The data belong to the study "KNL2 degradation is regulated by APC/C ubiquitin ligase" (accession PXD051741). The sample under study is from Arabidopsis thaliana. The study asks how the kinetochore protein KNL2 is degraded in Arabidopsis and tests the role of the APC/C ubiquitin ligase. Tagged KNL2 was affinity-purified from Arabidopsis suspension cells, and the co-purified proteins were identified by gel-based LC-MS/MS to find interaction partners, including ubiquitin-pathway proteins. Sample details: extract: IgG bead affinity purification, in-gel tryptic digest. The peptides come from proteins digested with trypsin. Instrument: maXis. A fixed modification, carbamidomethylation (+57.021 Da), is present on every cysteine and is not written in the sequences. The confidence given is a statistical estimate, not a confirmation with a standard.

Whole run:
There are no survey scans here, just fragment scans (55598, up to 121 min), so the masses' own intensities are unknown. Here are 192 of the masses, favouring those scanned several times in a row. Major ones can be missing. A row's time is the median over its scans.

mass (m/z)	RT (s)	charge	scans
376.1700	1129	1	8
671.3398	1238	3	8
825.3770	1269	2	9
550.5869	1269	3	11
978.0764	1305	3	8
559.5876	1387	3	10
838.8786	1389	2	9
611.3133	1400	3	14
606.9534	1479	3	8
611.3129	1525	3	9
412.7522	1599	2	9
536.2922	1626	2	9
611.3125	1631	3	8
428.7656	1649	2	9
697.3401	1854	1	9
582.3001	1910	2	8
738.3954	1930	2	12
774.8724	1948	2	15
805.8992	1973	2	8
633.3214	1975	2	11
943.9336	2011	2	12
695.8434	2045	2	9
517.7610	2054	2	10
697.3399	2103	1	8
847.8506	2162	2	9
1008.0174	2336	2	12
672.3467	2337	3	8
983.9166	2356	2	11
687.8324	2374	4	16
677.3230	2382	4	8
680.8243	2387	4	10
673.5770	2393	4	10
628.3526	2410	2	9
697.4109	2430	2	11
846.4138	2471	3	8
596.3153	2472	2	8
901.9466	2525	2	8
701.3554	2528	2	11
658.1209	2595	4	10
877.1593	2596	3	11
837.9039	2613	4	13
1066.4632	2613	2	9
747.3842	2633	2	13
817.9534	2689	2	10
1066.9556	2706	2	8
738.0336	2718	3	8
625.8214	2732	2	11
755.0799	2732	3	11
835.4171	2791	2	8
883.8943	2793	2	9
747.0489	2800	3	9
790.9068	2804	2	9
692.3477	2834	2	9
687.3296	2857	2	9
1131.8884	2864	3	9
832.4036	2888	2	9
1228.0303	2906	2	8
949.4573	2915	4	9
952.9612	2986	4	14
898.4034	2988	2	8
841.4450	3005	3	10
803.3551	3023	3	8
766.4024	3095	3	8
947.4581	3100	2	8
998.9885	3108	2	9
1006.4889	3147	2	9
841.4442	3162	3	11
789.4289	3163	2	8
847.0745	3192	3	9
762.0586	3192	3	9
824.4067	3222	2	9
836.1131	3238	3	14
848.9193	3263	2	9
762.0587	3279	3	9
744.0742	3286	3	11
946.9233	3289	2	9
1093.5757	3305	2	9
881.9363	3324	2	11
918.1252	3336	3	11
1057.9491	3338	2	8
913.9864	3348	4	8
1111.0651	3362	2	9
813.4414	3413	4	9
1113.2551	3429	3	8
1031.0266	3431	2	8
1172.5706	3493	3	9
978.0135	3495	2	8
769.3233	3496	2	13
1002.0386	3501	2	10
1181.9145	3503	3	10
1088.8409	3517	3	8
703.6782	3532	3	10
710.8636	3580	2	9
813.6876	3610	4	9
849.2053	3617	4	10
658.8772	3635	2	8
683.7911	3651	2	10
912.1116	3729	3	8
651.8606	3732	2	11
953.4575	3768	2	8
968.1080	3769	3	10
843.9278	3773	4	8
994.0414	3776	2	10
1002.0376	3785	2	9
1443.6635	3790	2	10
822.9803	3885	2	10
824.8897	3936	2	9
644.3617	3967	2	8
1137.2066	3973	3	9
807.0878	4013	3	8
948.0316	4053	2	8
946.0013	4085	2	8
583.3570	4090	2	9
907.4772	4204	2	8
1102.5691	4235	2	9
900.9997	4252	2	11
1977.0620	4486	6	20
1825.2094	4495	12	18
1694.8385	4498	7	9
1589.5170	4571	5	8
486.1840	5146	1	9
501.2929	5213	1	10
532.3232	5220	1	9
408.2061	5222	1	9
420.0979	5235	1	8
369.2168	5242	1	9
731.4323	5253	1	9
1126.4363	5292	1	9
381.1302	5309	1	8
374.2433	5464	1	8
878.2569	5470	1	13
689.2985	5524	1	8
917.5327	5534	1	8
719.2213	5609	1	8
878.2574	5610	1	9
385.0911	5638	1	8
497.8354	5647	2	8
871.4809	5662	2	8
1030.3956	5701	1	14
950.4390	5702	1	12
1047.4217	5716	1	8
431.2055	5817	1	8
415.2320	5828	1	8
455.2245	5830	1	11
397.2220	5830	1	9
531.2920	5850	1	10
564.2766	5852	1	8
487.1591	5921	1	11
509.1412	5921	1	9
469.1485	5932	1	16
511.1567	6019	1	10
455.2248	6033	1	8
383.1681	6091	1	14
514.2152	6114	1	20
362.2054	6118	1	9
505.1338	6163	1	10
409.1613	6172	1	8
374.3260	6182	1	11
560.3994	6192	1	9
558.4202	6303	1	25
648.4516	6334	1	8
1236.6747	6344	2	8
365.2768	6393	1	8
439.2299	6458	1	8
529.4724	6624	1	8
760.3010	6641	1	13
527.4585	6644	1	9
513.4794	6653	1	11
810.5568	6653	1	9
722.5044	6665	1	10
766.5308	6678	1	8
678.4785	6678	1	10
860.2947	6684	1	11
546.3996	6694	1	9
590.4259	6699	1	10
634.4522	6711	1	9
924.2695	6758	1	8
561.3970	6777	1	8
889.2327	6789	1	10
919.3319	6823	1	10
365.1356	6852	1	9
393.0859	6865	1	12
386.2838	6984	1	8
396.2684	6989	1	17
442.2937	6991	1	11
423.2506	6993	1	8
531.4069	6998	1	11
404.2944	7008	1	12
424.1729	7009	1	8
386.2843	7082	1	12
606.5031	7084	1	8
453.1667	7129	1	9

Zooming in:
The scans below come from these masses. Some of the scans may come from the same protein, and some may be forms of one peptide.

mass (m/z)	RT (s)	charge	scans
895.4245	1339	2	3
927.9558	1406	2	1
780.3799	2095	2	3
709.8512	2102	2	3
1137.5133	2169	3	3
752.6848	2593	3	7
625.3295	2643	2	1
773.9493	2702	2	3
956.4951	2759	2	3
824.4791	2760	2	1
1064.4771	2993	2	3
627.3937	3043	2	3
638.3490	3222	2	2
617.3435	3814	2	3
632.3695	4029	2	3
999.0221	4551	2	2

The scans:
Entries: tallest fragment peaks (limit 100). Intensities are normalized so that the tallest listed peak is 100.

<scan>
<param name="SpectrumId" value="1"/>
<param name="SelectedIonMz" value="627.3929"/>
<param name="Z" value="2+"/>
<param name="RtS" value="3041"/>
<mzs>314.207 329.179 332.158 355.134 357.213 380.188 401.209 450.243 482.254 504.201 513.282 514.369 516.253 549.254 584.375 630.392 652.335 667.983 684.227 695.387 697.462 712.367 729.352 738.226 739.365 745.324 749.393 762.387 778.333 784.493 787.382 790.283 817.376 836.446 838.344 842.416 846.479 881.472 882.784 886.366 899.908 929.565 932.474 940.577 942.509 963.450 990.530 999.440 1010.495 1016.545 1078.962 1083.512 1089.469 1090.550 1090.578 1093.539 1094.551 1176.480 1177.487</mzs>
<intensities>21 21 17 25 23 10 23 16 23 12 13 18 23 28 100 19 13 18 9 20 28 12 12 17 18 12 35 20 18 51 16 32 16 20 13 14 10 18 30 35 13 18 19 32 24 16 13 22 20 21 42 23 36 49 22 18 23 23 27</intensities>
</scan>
Candidates:
1. TLVGVSLPIQVK (confidence 90%)
Source protein: Synaptotagmin-5 (SYT5, Q8L706)
Identified fragments: 314.207 (b3), 357.213 (y3-NH3), 584.375 (y5), 697.462 (y6), 784.493 (y7), 940.577 (y9)

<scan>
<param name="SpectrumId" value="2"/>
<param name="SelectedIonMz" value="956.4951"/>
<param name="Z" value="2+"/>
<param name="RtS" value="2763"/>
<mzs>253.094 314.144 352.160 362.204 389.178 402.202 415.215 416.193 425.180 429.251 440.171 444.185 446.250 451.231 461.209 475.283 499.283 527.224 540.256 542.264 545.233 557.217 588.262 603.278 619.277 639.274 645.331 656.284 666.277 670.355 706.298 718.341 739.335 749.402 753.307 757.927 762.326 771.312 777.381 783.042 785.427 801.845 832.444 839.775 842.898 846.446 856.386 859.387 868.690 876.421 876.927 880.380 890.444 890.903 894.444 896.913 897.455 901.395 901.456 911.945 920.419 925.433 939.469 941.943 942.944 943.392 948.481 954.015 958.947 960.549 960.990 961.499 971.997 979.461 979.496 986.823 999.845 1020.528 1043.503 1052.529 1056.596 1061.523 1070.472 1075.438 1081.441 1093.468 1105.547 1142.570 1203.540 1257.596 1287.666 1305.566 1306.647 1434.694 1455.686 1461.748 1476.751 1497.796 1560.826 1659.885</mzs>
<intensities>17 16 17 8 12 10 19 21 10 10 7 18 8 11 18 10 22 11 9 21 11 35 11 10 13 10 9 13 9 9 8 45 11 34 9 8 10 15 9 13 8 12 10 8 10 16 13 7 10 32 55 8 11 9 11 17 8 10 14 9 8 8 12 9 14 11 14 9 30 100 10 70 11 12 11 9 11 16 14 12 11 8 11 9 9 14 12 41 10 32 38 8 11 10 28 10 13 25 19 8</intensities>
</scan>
Candidates:
1. DHVVFEENPGLVTITGGK (confidence 90%)
Source protein: Glycerol-3-phosphate dehydrogenase SDP6, mitochondrial (SDP6, Q9SS48)
Identified fragments: 253.094 (b2), 352.160 (b3), 362.204 (y4), 451.231 (b4), 475.283 (y5), 856.386 (b7), 1056.596 (y11), 1461.748 (y14), 1560.826 (y15), 1659.885 (y16)

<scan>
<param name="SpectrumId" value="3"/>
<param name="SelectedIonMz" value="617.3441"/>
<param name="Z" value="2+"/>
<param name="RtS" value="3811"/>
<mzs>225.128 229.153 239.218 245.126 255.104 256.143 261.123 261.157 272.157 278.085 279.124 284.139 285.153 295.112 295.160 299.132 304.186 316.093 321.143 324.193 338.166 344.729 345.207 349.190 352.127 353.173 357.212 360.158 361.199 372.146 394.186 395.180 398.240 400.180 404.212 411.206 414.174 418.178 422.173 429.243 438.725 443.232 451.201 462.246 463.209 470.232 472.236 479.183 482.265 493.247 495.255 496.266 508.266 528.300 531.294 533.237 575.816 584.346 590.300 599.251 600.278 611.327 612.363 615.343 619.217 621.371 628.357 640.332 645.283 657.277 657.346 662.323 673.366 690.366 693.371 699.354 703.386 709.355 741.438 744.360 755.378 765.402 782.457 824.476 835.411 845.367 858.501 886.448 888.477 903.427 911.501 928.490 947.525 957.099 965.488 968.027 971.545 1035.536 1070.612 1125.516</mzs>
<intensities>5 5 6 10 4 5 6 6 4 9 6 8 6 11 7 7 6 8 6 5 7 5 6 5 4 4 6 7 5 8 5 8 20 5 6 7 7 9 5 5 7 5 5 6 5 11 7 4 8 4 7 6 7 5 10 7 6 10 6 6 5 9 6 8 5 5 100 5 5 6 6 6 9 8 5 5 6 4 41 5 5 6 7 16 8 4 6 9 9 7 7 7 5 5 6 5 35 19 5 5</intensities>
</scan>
Candidates:
1. VVFM[Oxidation]LPWLGR (confidence 99%)
Source protein: Glycerol-3-phosphate dehydrogenase SDP6, mitochondrial (SDP6, Q9SS48)
Identified fragments: 493.247 (b4), 531.294 (y4), 611.327 (y5-NH3), 628.357 (y5), 703.386 (b6), 741.438 (y6), 824.476 (y7-CH4SO), 888.477 (y7), 971.545 (y8-CH4SO), 1035.536 (y8), 1070.612 (y9-CH4SO)

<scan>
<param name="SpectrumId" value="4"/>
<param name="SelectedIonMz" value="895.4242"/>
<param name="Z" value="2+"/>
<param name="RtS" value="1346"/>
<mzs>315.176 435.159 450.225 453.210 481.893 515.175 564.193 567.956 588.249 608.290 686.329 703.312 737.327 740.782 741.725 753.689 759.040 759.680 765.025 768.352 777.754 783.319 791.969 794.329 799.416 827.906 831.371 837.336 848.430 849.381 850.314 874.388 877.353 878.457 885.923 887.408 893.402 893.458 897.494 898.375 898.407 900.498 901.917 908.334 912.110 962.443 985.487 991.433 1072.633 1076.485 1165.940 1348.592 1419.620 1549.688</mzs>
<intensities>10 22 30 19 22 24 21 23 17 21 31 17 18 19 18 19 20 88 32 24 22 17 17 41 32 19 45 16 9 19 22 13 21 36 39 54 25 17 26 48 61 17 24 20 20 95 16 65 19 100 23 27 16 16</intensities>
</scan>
Candidates:
1. KLEAEDLGEGESEQQK (confidence 90%)
Source protein: DEAD-box ATP-dependent RNA helicase 5 (RH5, Q9C551)
Identified fragments: 686.329 (b6), 799.416 (b7), 831.371 (y15^2), 985.487 (b9), 991.433 (y9), 1348.592 (y12), 1419.620 (y13)

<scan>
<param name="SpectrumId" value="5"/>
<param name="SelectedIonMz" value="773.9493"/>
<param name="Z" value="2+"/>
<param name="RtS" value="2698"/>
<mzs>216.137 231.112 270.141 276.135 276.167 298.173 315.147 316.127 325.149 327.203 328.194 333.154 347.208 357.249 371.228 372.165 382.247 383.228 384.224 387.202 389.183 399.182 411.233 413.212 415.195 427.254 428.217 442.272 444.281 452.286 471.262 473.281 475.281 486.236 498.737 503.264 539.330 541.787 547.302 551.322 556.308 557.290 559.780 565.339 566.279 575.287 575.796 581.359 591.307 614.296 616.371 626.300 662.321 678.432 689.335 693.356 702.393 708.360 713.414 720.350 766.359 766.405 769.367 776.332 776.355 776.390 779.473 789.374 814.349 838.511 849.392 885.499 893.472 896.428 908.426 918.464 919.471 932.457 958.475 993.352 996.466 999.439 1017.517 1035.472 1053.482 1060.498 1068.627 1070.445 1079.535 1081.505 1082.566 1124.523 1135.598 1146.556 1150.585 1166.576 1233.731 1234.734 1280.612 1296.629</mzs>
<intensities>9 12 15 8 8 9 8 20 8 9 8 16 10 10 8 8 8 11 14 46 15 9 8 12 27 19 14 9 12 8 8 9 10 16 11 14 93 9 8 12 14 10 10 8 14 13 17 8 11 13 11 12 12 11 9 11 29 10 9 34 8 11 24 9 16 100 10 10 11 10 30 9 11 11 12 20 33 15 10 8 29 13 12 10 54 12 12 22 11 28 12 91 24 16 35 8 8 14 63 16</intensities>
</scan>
Candidates:
1. EAIGGLNLTLAHPLK (confidence 90%)
Source protein: hypothetical protein (AT9943_LOCUS11541, A0A7G2EM03)
Identified fragments: 357.249 (y3), 428.217 (b5), 565.339 (y5), 678.432 (y6), 779.473 (y7), 1233.731 (y12)

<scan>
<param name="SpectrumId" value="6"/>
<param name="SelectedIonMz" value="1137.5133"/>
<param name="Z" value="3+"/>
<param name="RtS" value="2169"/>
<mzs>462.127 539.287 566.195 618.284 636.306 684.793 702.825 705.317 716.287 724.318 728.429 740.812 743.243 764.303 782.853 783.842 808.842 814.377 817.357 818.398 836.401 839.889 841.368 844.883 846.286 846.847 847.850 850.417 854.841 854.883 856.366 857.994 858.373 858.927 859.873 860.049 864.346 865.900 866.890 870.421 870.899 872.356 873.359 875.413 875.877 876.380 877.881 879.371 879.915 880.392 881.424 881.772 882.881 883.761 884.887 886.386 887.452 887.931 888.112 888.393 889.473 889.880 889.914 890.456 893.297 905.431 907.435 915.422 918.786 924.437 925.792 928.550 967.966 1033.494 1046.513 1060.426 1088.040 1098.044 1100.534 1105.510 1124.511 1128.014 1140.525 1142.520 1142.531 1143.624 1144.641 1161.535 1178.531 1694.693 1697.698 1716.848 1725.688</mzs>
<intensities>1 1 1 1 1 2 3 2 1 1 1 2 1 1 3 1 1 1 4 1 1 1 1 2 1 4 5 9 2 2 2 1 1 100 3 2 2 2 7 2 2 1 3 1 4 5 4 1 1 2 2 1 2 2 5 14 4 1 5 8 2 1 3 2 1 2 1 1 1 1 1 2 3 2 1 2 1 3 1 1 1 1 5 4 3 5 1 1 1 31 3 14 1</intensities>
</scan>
Candidates: no confident match

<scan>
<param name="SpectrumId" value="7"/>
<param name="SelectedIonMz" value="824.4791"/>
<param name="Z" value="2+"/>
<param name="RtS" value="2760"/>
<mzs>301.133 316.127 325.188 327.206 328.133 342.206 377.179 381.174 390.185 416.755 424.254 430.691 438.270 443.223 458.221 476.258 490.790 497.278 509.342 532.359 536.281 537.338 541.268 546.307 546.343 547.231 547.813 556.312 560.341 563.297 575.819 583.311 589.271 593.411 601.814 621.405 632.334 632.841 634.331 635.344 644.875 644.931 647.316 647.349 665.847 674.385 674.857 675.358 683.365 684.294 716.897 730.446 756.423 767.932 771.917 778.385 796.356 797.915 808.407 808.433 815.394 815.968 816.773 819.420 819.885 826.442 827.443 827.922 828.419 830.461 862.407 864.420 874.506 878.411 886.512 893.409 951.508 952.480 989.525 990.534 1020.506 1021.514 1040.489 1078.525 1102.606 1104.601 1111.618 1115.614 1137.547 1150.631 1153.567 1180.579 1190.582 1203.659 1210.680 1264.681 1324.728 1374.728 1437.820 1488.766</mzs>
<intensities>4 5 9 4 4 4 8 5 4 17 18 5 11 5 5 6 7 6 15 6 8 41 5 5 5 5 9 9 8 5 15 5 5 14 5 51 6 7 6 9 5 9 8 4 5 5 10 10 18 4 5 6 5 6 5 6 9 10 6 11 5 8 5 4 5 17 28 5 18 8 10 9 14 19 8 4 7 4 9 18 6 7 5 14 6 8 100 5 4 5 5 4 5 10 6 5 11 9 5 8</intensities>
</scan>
Candidates:
1. IPINVPQTIQGAAVAR (confidence 80%)
Source protein: Mitogen-activated protein kinase 16 (MPK16, Q8W4J2), if the peptide is right
Identified fragments: 325.188 (internal PIN), 424.254 (internal PINV), 438.270 (b4), 509.342 (a5), 537.338 (b5), 556.312 (y11^2), 767.932 (y15^2), 815.968 (parent-NH3^2), 886.512 (y9), 1111.618 (y11), 1210.680 (y12), 1324.728 (y13), 1437.820 (y14)

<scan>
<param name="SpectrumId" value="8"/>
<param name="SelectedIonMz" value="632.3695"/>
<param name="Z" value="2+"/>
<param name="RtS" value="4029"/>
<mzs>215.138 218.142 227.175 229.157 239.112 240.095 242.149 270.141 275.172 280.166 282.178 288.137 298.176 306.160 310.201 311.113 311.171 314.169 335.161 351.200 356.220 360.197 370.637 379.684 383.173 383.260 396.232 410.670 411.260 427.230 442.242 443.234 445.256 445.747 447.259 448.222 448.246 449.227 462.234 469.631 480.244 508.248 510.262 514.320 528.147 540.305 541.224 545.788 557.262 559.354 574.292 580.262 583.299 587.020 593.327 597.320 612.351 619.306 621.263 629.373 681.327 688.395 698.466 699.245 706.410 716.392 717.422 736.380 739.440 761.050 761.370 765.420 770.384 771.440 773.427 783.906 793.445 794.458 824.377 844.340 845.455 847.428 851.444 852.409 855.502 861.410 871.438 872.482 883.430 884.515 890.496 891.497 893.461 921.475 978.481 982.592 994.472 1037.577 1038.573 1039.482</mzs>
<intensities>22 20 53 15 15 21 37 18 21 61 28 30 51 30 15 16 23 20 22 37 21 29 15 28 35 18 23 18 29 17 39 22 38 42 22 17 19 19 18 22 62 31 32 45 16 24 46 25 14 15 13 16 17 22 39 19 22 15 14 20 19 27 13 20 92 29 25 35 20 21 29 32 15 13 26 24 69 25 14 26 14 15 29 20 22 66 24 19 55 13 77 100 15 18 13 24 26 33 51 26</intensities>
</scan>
Candidates:
1. LLFPSLLEGFK (confidence 99%)
Source protein: Leucine-rich repeat (LRR) family protein (At4g23830, Q8L4C7)
Identified fragments: 227.175 (b2), 280.166 (internal PSL-H2O), 298.176 (internal PSL), 351.200 (y3), 356.220 (internal LLE), 411.260 (internal PSLL), 445.747 (y8^2), 462.234 (y4-H2O), 480.244 (y4), 540.305 (internal PSLLE), 593.327 (y5), 597.320 (internal PSLLEG), 688.395 (y6-H2O), 706.410 (y6), 793.445 (y7), 872.482 (y8-H2O), 890.496 (y8), 1037.577 (y9)

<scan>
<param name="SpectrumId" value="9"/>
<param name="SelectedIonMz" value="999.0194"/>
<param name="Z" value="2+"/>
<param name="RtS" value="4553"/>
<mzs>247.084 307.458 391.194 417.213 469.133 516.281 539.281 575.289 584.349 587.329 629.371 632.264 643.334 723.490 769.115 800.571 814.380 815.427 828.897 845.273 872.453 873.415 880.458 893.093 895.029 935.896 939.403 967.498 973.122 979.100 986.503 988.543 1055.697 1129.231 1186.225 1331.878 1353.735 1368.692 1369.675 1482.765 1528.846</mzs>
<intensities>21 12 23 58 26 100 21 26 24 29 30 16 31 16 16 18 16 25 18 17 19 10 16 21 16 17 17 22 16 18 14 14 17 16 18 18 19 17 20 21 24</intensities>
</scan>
Candidates:
1. [Acetyl]-IFNVLGEPVDNLGPVDTR (confidence 40%)
Source protein: ATP synthase subunit beta, chloroplastic (atpB, P19366), if the peptide is right
Identified fragments: 391.194 (y3), 417.213 (b3), 516.281 (b4), 539.281 (internal PVDNL), 629.371 (b5), 815.427 (b7), 986.503 (y9), 1368.692 (y13)

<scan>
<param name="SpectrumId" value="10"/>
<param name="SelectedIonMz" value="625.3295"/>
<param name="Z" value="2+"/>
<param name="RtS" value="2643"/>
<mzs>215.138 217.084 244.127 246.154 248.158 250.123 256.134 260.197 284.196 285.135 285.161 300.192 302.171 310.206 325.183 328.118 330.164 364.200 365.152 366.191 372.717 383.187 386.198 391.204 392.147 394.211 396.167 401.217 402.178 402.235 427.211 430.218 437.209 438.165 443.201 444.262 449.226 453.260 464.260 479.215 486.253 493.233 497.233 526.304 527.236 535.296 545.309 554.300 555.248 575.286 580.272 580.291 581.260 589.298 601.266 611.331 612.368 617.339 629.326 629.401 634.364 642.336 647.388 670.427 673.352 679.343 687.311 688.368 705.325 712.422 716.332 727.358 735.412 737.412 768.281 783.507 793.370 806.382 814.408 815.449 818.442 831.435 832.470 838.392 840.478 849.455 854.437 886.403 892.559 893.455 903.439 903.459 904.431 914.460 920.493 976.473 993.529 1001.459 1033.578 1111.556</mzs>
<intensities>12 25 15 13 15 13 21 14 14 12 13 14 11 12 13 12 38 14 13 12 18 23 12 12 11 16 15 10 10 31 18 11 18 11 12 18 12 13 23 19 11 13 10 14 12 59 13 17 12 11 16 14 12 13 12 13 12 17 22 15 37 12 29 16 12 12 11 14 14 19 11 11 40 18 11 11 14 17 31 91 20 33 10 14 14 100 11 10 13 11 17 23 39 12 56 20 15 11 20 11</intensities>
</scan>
Candidates:
1. SELANTVAAFAR (confidence 99%)
Source protein: Synaptotagmin-5 (SYT5, Q8L706)
Identified fragments: 217.084 (b2), 246.154 (y2), 302.171 (a3), 330.164 (b3), 383.187 (b4-H2O), 464.260 (y4), 497.233 (b5-H2O), 535.296 (y5), 617.339 (y6-NH3), 634.364 (y6), 735.412 (y7), 849.455 (y8), 903.459 (y9-NH3), 920.493 (y9), 1033.578 (y10)

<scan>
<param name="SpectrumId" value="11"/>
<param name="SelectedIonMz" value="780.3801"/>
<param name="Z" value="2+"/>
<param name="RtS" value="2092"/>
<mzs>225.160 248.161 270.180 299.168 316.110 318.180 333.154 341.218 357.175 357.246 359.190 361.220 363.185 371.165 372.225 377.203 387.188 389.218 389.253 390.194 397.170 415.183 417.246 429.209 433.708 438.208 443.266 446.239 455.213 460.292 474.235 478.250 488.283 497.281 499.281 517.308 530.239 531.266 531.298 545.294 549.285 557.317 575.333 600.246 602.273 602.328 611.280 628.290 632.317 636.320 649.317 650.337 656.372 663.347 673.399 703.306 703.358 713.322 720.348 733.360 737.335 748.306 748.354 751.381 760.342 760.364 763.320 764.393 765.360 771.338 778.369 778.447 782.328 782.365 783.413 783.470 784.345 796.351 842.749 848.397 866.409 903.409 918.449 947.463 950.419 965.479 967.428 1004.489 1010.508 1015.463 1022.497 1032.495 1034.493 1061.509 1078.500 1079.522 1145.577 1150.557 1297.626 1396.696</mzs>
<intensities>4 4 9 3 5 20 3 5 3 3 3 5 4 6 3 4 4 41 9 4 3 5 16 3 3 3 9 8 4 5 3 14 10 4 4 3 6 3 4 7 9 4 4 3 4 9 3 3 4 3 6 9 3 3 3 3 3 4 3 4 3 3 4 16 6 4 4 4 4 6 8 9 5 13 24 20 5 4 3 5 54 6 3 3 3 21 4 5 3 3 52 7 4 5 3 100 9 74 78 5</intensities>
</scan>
Candidates:
1. [Acetyl]-ESGVINEQNLAESK (confidence 20%)
2. [Acetyl]-ESGVINEQNIAESK (confidence 20%)
I/L variants: identical fragment masses.
Source protein: ATP synthase subunit beta, chloroplastic (atpB, P19366), if the peptide is right
Identified fragments (top candidate): 316.110 (b3), 363.185 (y3), 387.188 (a4), 397.170 (b4-H2O), 415.183 (b4), 771.338 (b7), 918.449 (y8), 1015.463 (y9-NH3), 1032.495 (y9), 1145.577 (y10)

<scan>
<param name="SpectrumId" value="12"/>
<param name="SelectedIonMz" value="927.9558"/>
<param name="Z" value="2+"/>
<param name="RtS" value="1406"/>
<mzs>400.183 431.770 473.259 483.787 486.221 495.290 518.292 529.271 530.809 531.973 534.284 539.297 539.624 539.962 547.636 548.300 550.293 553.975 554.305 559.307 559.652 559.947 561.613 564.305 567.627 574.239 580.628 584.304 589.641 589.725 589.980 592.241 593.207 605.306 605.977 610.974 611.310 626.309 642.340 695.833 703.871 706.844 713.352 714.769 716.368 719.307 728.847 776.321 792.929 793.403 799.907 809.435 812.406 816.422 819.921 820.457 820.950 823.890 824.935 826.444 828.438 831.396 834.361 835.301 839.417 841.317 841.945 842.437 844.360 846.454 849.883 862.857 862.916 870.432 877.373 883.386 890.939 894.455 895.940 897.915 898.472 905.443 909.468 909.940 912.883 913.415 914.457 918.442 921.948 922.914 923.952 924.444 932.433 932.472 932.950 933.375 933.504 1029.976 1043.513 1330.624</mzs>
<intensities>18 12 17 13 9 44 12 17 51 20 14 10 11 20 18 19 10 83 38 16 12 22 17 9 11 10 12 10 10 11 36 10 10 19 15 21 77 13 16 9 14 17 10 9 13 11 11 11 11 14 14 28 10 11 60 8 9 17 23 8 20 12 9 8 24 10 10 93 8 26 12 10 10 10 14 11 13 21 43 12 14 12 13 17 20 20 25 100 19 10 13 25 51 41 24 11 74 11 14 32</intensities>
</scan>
Candidates: no confident match

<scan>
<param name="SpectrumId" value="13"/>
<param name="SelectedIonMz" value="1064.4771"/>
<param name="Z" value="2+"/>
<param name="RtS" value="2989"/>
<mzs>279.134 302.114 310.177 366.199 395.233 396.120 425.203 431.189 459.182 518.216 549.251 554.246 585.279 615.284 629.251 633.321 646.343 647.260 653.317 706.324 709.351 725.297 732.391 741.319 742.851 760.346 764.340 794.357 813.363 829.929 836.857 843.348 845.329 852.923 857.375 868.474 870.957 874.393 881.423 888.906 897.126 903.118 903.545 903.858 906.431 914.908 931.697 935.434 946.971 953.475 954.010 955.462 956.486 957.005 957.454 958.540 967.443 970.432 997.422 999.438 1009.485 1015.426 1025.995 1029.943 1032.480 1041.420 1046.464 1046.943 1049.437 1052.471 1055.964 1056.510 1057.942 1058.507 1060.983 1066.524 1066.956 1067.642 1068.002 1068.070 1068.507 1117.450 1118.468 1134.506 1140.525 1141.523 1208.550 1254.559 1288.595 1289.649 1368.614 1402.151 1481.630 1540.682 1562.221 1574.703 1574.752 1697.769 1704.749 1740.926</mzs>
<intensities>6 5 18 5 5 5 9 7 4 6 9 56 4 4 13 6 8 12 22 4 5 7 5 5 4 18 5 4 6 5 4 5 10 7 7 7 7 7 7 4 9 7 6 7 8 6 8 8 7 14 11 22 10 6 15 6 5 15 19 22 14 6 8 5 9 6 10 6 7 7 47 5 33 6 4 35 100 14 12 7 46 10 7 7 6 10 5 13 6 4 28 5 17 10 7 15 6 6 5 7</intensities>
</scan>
Candidates:
1. TSQNSELNNMQDLVEDYK (confidence 99%)
Source protein: Keratin, type II cytoskeletal 2 epidermal (KRT2, P35908, Homo sapiens) (or a close relative), a common contaminant
Identified fragments: 310.177 (y2), 425.203 (y3), 431.189 (b4), 459.182 (internal QNSE), 518.216 (b5), 554.246 (y4), 629.251 (b6-H2O), 647.260 (b6), 653.317 (y5), 760.346 (b7), 857.375 (b8-NH3), 874.393 (b8), 881.423 (y7), 970.432 (y16^2), 1009.485 (y8), 1055.964 (parent-NH3^2), 1140.525 (y9), 1254.559 (y10), 1368.614 (y11), 1574.703 (b14), 1697.769 (y14)

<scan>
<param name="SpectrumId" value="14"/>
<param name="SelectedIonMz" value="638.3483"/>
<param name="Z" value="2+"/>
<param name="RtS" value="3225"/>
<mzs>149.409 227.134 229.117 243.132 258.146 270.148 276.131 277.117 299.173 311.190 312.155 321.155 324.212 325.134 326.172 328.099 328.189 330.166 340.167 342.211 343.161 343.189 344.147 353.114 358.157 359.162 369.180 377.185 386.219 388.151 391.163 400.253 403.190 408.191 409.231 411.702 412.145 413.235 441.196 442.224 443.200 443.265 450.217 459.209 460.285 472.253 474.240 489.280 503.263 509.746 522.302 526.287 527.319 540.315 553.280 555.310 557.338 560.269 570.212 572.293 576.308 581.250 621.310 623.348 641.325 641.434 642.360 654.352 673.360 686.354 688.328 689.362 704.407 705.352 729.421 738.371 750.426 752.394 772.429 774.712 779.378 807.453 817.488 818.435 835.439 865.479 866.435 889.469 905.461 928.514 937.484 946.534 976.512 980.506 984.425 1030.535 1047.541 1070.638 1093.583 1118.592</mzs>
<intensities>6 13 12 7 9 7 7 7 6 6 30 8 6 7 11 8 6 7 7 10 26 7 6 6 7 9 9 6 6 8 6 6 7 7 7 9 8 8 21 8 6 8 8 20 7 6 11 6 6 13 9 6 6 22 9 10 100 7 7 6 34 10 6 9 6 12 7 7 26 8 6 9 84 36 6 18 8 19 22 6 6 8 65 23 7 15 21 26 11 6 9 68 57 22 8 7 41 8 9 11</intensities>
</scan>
Candidates:
1. ESIELFPTLAR (confidence 99%)
Source protein: Glycerol-3-phosphate dehydrogenase SDP6, mitochondrial (SDP6, Q9SS48)
Identified fragments: 312.155 (b3-H2O), 330.166 (b3), 342.211 (y3-NH3), 441.196 (b4-H2O), 443.265 (y4-NH3), 459.209 (b4), 460.285 (y4), 540.315 (y5-NH3), 557.338 (y5), 572.293 (b5), 704.407 (y6), 817.488 (y7), 928.514 (y8-H2O), 946.534 (y8), 1030.535 (b9)

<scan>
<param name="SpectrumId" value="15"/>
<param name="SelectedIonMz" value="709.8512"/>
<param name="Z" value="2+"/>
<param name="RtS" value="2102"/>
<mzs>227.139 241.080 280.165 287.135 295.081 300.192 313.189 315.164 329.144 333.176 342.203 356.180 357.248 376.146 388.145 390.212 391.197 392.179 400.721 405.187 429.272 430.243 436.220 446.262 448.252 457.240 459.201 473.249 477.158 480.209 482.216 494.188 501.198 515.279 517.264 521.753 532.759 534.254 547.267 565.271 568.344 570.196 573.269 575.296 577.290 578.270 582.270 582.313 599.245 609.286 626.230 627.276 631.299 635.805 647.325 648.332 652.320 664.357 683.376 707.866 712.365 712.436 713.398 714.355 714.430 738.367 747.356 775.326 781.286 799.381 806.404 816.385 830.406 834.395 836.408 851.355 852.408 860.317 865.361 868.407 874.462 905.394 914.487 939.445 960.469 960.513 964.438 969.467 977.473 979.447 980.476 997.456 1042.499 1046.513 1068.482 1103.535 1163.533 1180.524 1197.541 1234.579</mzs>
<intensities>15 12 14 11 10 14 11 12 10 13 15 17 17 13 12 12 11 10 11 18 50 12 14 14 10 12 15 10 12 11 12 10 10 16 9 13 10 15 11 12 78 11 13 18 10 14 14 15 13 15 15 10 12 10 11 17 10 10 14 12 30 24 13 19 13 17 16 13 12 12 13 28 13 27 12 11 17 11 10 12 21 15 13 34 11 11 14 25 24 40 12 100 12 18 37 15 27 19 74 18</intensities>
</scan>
Candidates:
1. LAQEFM[Oxidation]DPNPIK (confidence 90%)
Source protein: DEAD-box ATP-dependent RNA helicase 5 (RH5, Q9C551)
Identified fragments: 313.189 (b3), 357.248 (y3), 568.344 (y5), 609.286 (y10-NH3^2), 683.376 (y6), 830.406 (y7), 851.355 (b7), 977.473 (y8), 1234.579 (y10)

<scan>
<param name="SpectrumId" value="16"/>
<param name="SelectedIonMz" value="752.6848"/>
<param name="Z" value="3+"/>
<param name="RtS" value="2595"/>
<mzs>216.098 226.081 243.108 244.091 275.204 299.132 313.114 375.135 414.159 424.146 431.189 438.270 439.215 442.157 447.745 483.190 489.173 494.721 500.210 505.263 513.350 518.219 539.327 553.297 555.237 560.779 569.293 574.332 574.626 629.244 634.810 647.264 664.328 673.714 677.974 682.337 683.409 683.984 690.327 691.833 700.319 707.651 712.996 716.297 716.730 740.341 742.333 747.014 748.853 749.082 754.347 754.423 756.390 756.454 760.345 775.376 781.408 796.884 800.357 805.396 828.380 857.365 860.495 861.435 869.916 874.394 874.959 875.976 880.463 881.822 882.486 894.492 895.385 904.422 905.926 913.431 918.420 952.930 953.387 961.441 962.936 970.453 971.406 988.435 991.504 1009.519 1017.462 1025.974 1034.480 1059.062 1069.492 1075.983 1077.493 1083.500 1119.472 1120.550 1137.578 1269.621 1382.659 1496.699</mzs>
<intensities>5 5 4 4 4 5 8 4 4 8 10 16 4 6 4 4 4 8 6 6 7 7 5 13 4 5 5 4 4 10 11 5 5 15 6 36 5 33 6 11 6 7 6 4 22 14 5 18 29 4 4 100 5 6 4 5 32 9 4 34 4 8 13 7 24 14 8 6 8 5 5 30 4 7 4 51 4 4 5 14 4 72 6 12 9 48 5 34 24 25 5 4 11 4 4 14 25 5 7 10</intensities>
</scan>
Against scan 13, this peptide measures about 128.09 Da heavier. Recurring here: that scan's b4, b5, b6, b7 and b8. Shifted by that mass: that scan's y2 to 438.270 (y3 here), y3 to 553.297 (y4 here), y4 to 682.337 (y5 here), y5 to 781.408 (y6 here), y7 to 1009.519 (y8 here).
Candidates:
1. TSQNSELNNMQDLVEDYKK (confidence 99%)
Source protein: Keratin, type II cytoskeletal 2 epidermal (KRT2, P35908, Homo sapiens) (or a close relative), a common contaminant
Identified fragments: 216.098 (internal SQ), 243.108 (internal QN), 244.091 (internal QD), 275.204 (y2), 299.132 (b3-H2O), 375.135 (internal MQD), 414.159 (b4-NH3), 431.189 (b4), 438.270 (y3), 447.745 (y7^2), 489.173 (internal NMQD), 500.210 (b5-H2O), 505.263 (y8^2), 518.219 (b5), 553.297 (y4), 560.779 (y9-NH3^2), 569.293 (y9^2), 629.244 (b6-H2O), 634.810 (y10^2), 647.264 (b6), 664.328 (y5-H2O), 682.337 (y5), 691.833 (y11^2), 740.341 (y12-NH3^2), 742.333 (b7-H2O), 747.014 (parent-NH3^3), 748.853 (y12^2), 760.345 (b7), 781.408 (y6), 796.884 (y13-NH3^2), 805.396 (y13^2), 857.365 (b8-NH3), 869.916 (y14^2), 874.394 (b8), 894.492 (y7), 904.422 (y15-H2O^2), 913.431 (y15^2), 961.441 (y16-H2O^2), 970.453 (y16^2), 971.406 (b9-NH3), 988.435 (b9), 991.504 (y8-H2O), 1009.519 (y8), 1025.974 (y17-NH3^2), 1034.480 (y17^2), 1069.492 (y18-NH3^2), 1119.472 (b10), 1120.550 (y9-NH3), 1137.578 (y9), 1382.659 (y11), 1496.699 (y12)

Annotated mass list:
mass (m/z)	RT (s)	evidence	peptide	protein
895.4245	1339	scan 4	KLEAEDLGEGESEQQK	RH5
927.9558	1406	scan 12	no label	-
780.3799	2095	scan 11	[Acetyl]-ESGVINEQNLAESK (only a guess)	atpB, if the peptide is right
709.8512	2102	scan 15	LAQEFM[Oxidation]DPNPIK	RH5
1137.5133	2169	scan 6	no label	-
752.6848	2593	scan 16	TSQNSELNNMQDLVEDYKK	KRT2 of Homo sapiens (or a close relative), a contaminant
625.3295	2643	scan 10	SELANTVAAFAR	SYT5
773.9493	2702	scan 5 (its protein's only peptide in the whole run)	EAIGGLNLTLAHPLK	hypothetical protein (A0A7G2EM03) (rests on one peptide)
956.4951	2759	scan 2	DHVVFEENPGLVTITGGK	SDP6
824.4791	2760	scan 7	IPINVPQTIQGAAVAR (uncertain)	MPK16, if the peptide is right
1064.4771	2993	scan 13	TSQNSELNNMQDLVEDYK	KRT2 of Homo sapiens (or a close relative), a contaminant
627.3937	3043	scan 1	TLVGVSLPIQVK	SYT5
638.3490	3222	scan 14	ESIELFPTLAR	SDP6
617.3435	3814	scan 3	VVFM[Oxidation]LPWLGR	SDP6
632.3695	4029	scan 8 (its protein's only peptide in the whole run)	LLFPSLLEGFK	Leucine-rich repeat (LRR) family protein (Q8L4C7) (rests on one peptide)
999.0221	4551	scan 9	[Acetyl]-IFNVLGEPVDNLGPVDTR (only a guess)	atpB, if the peptide is right

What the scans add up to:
- Scans 1 and 10: 2 peptides of Synaptotagmin-5 (SYT5, Q8L706). These scans cover residues 33-44 and 159-170 of its 560 residues.
- Scans 2, 3 and 14: 3 peptides of Glycerol-3-phosphate dehydrogenase SDP6, mitochondrial (SDP6, Q9SS48). These scans cover residues 203-213, 344-353 and 421-438 of its 629 residues.
- Scans 4 and 15: 2 peptides of DEAD-box ATP-dependent RNA helicase 5 (RH5, Q9C551). These scans cover residues 84-99 and 313-324 of its 537 residues.
- Scans 13 and 16: 2 peptides of Keratin, type II cytoskeletal 2 epidermal (KRT2, P35908, Homo sapiens), a common contaminant. These scans cover residues 248-266 of its 639 residues.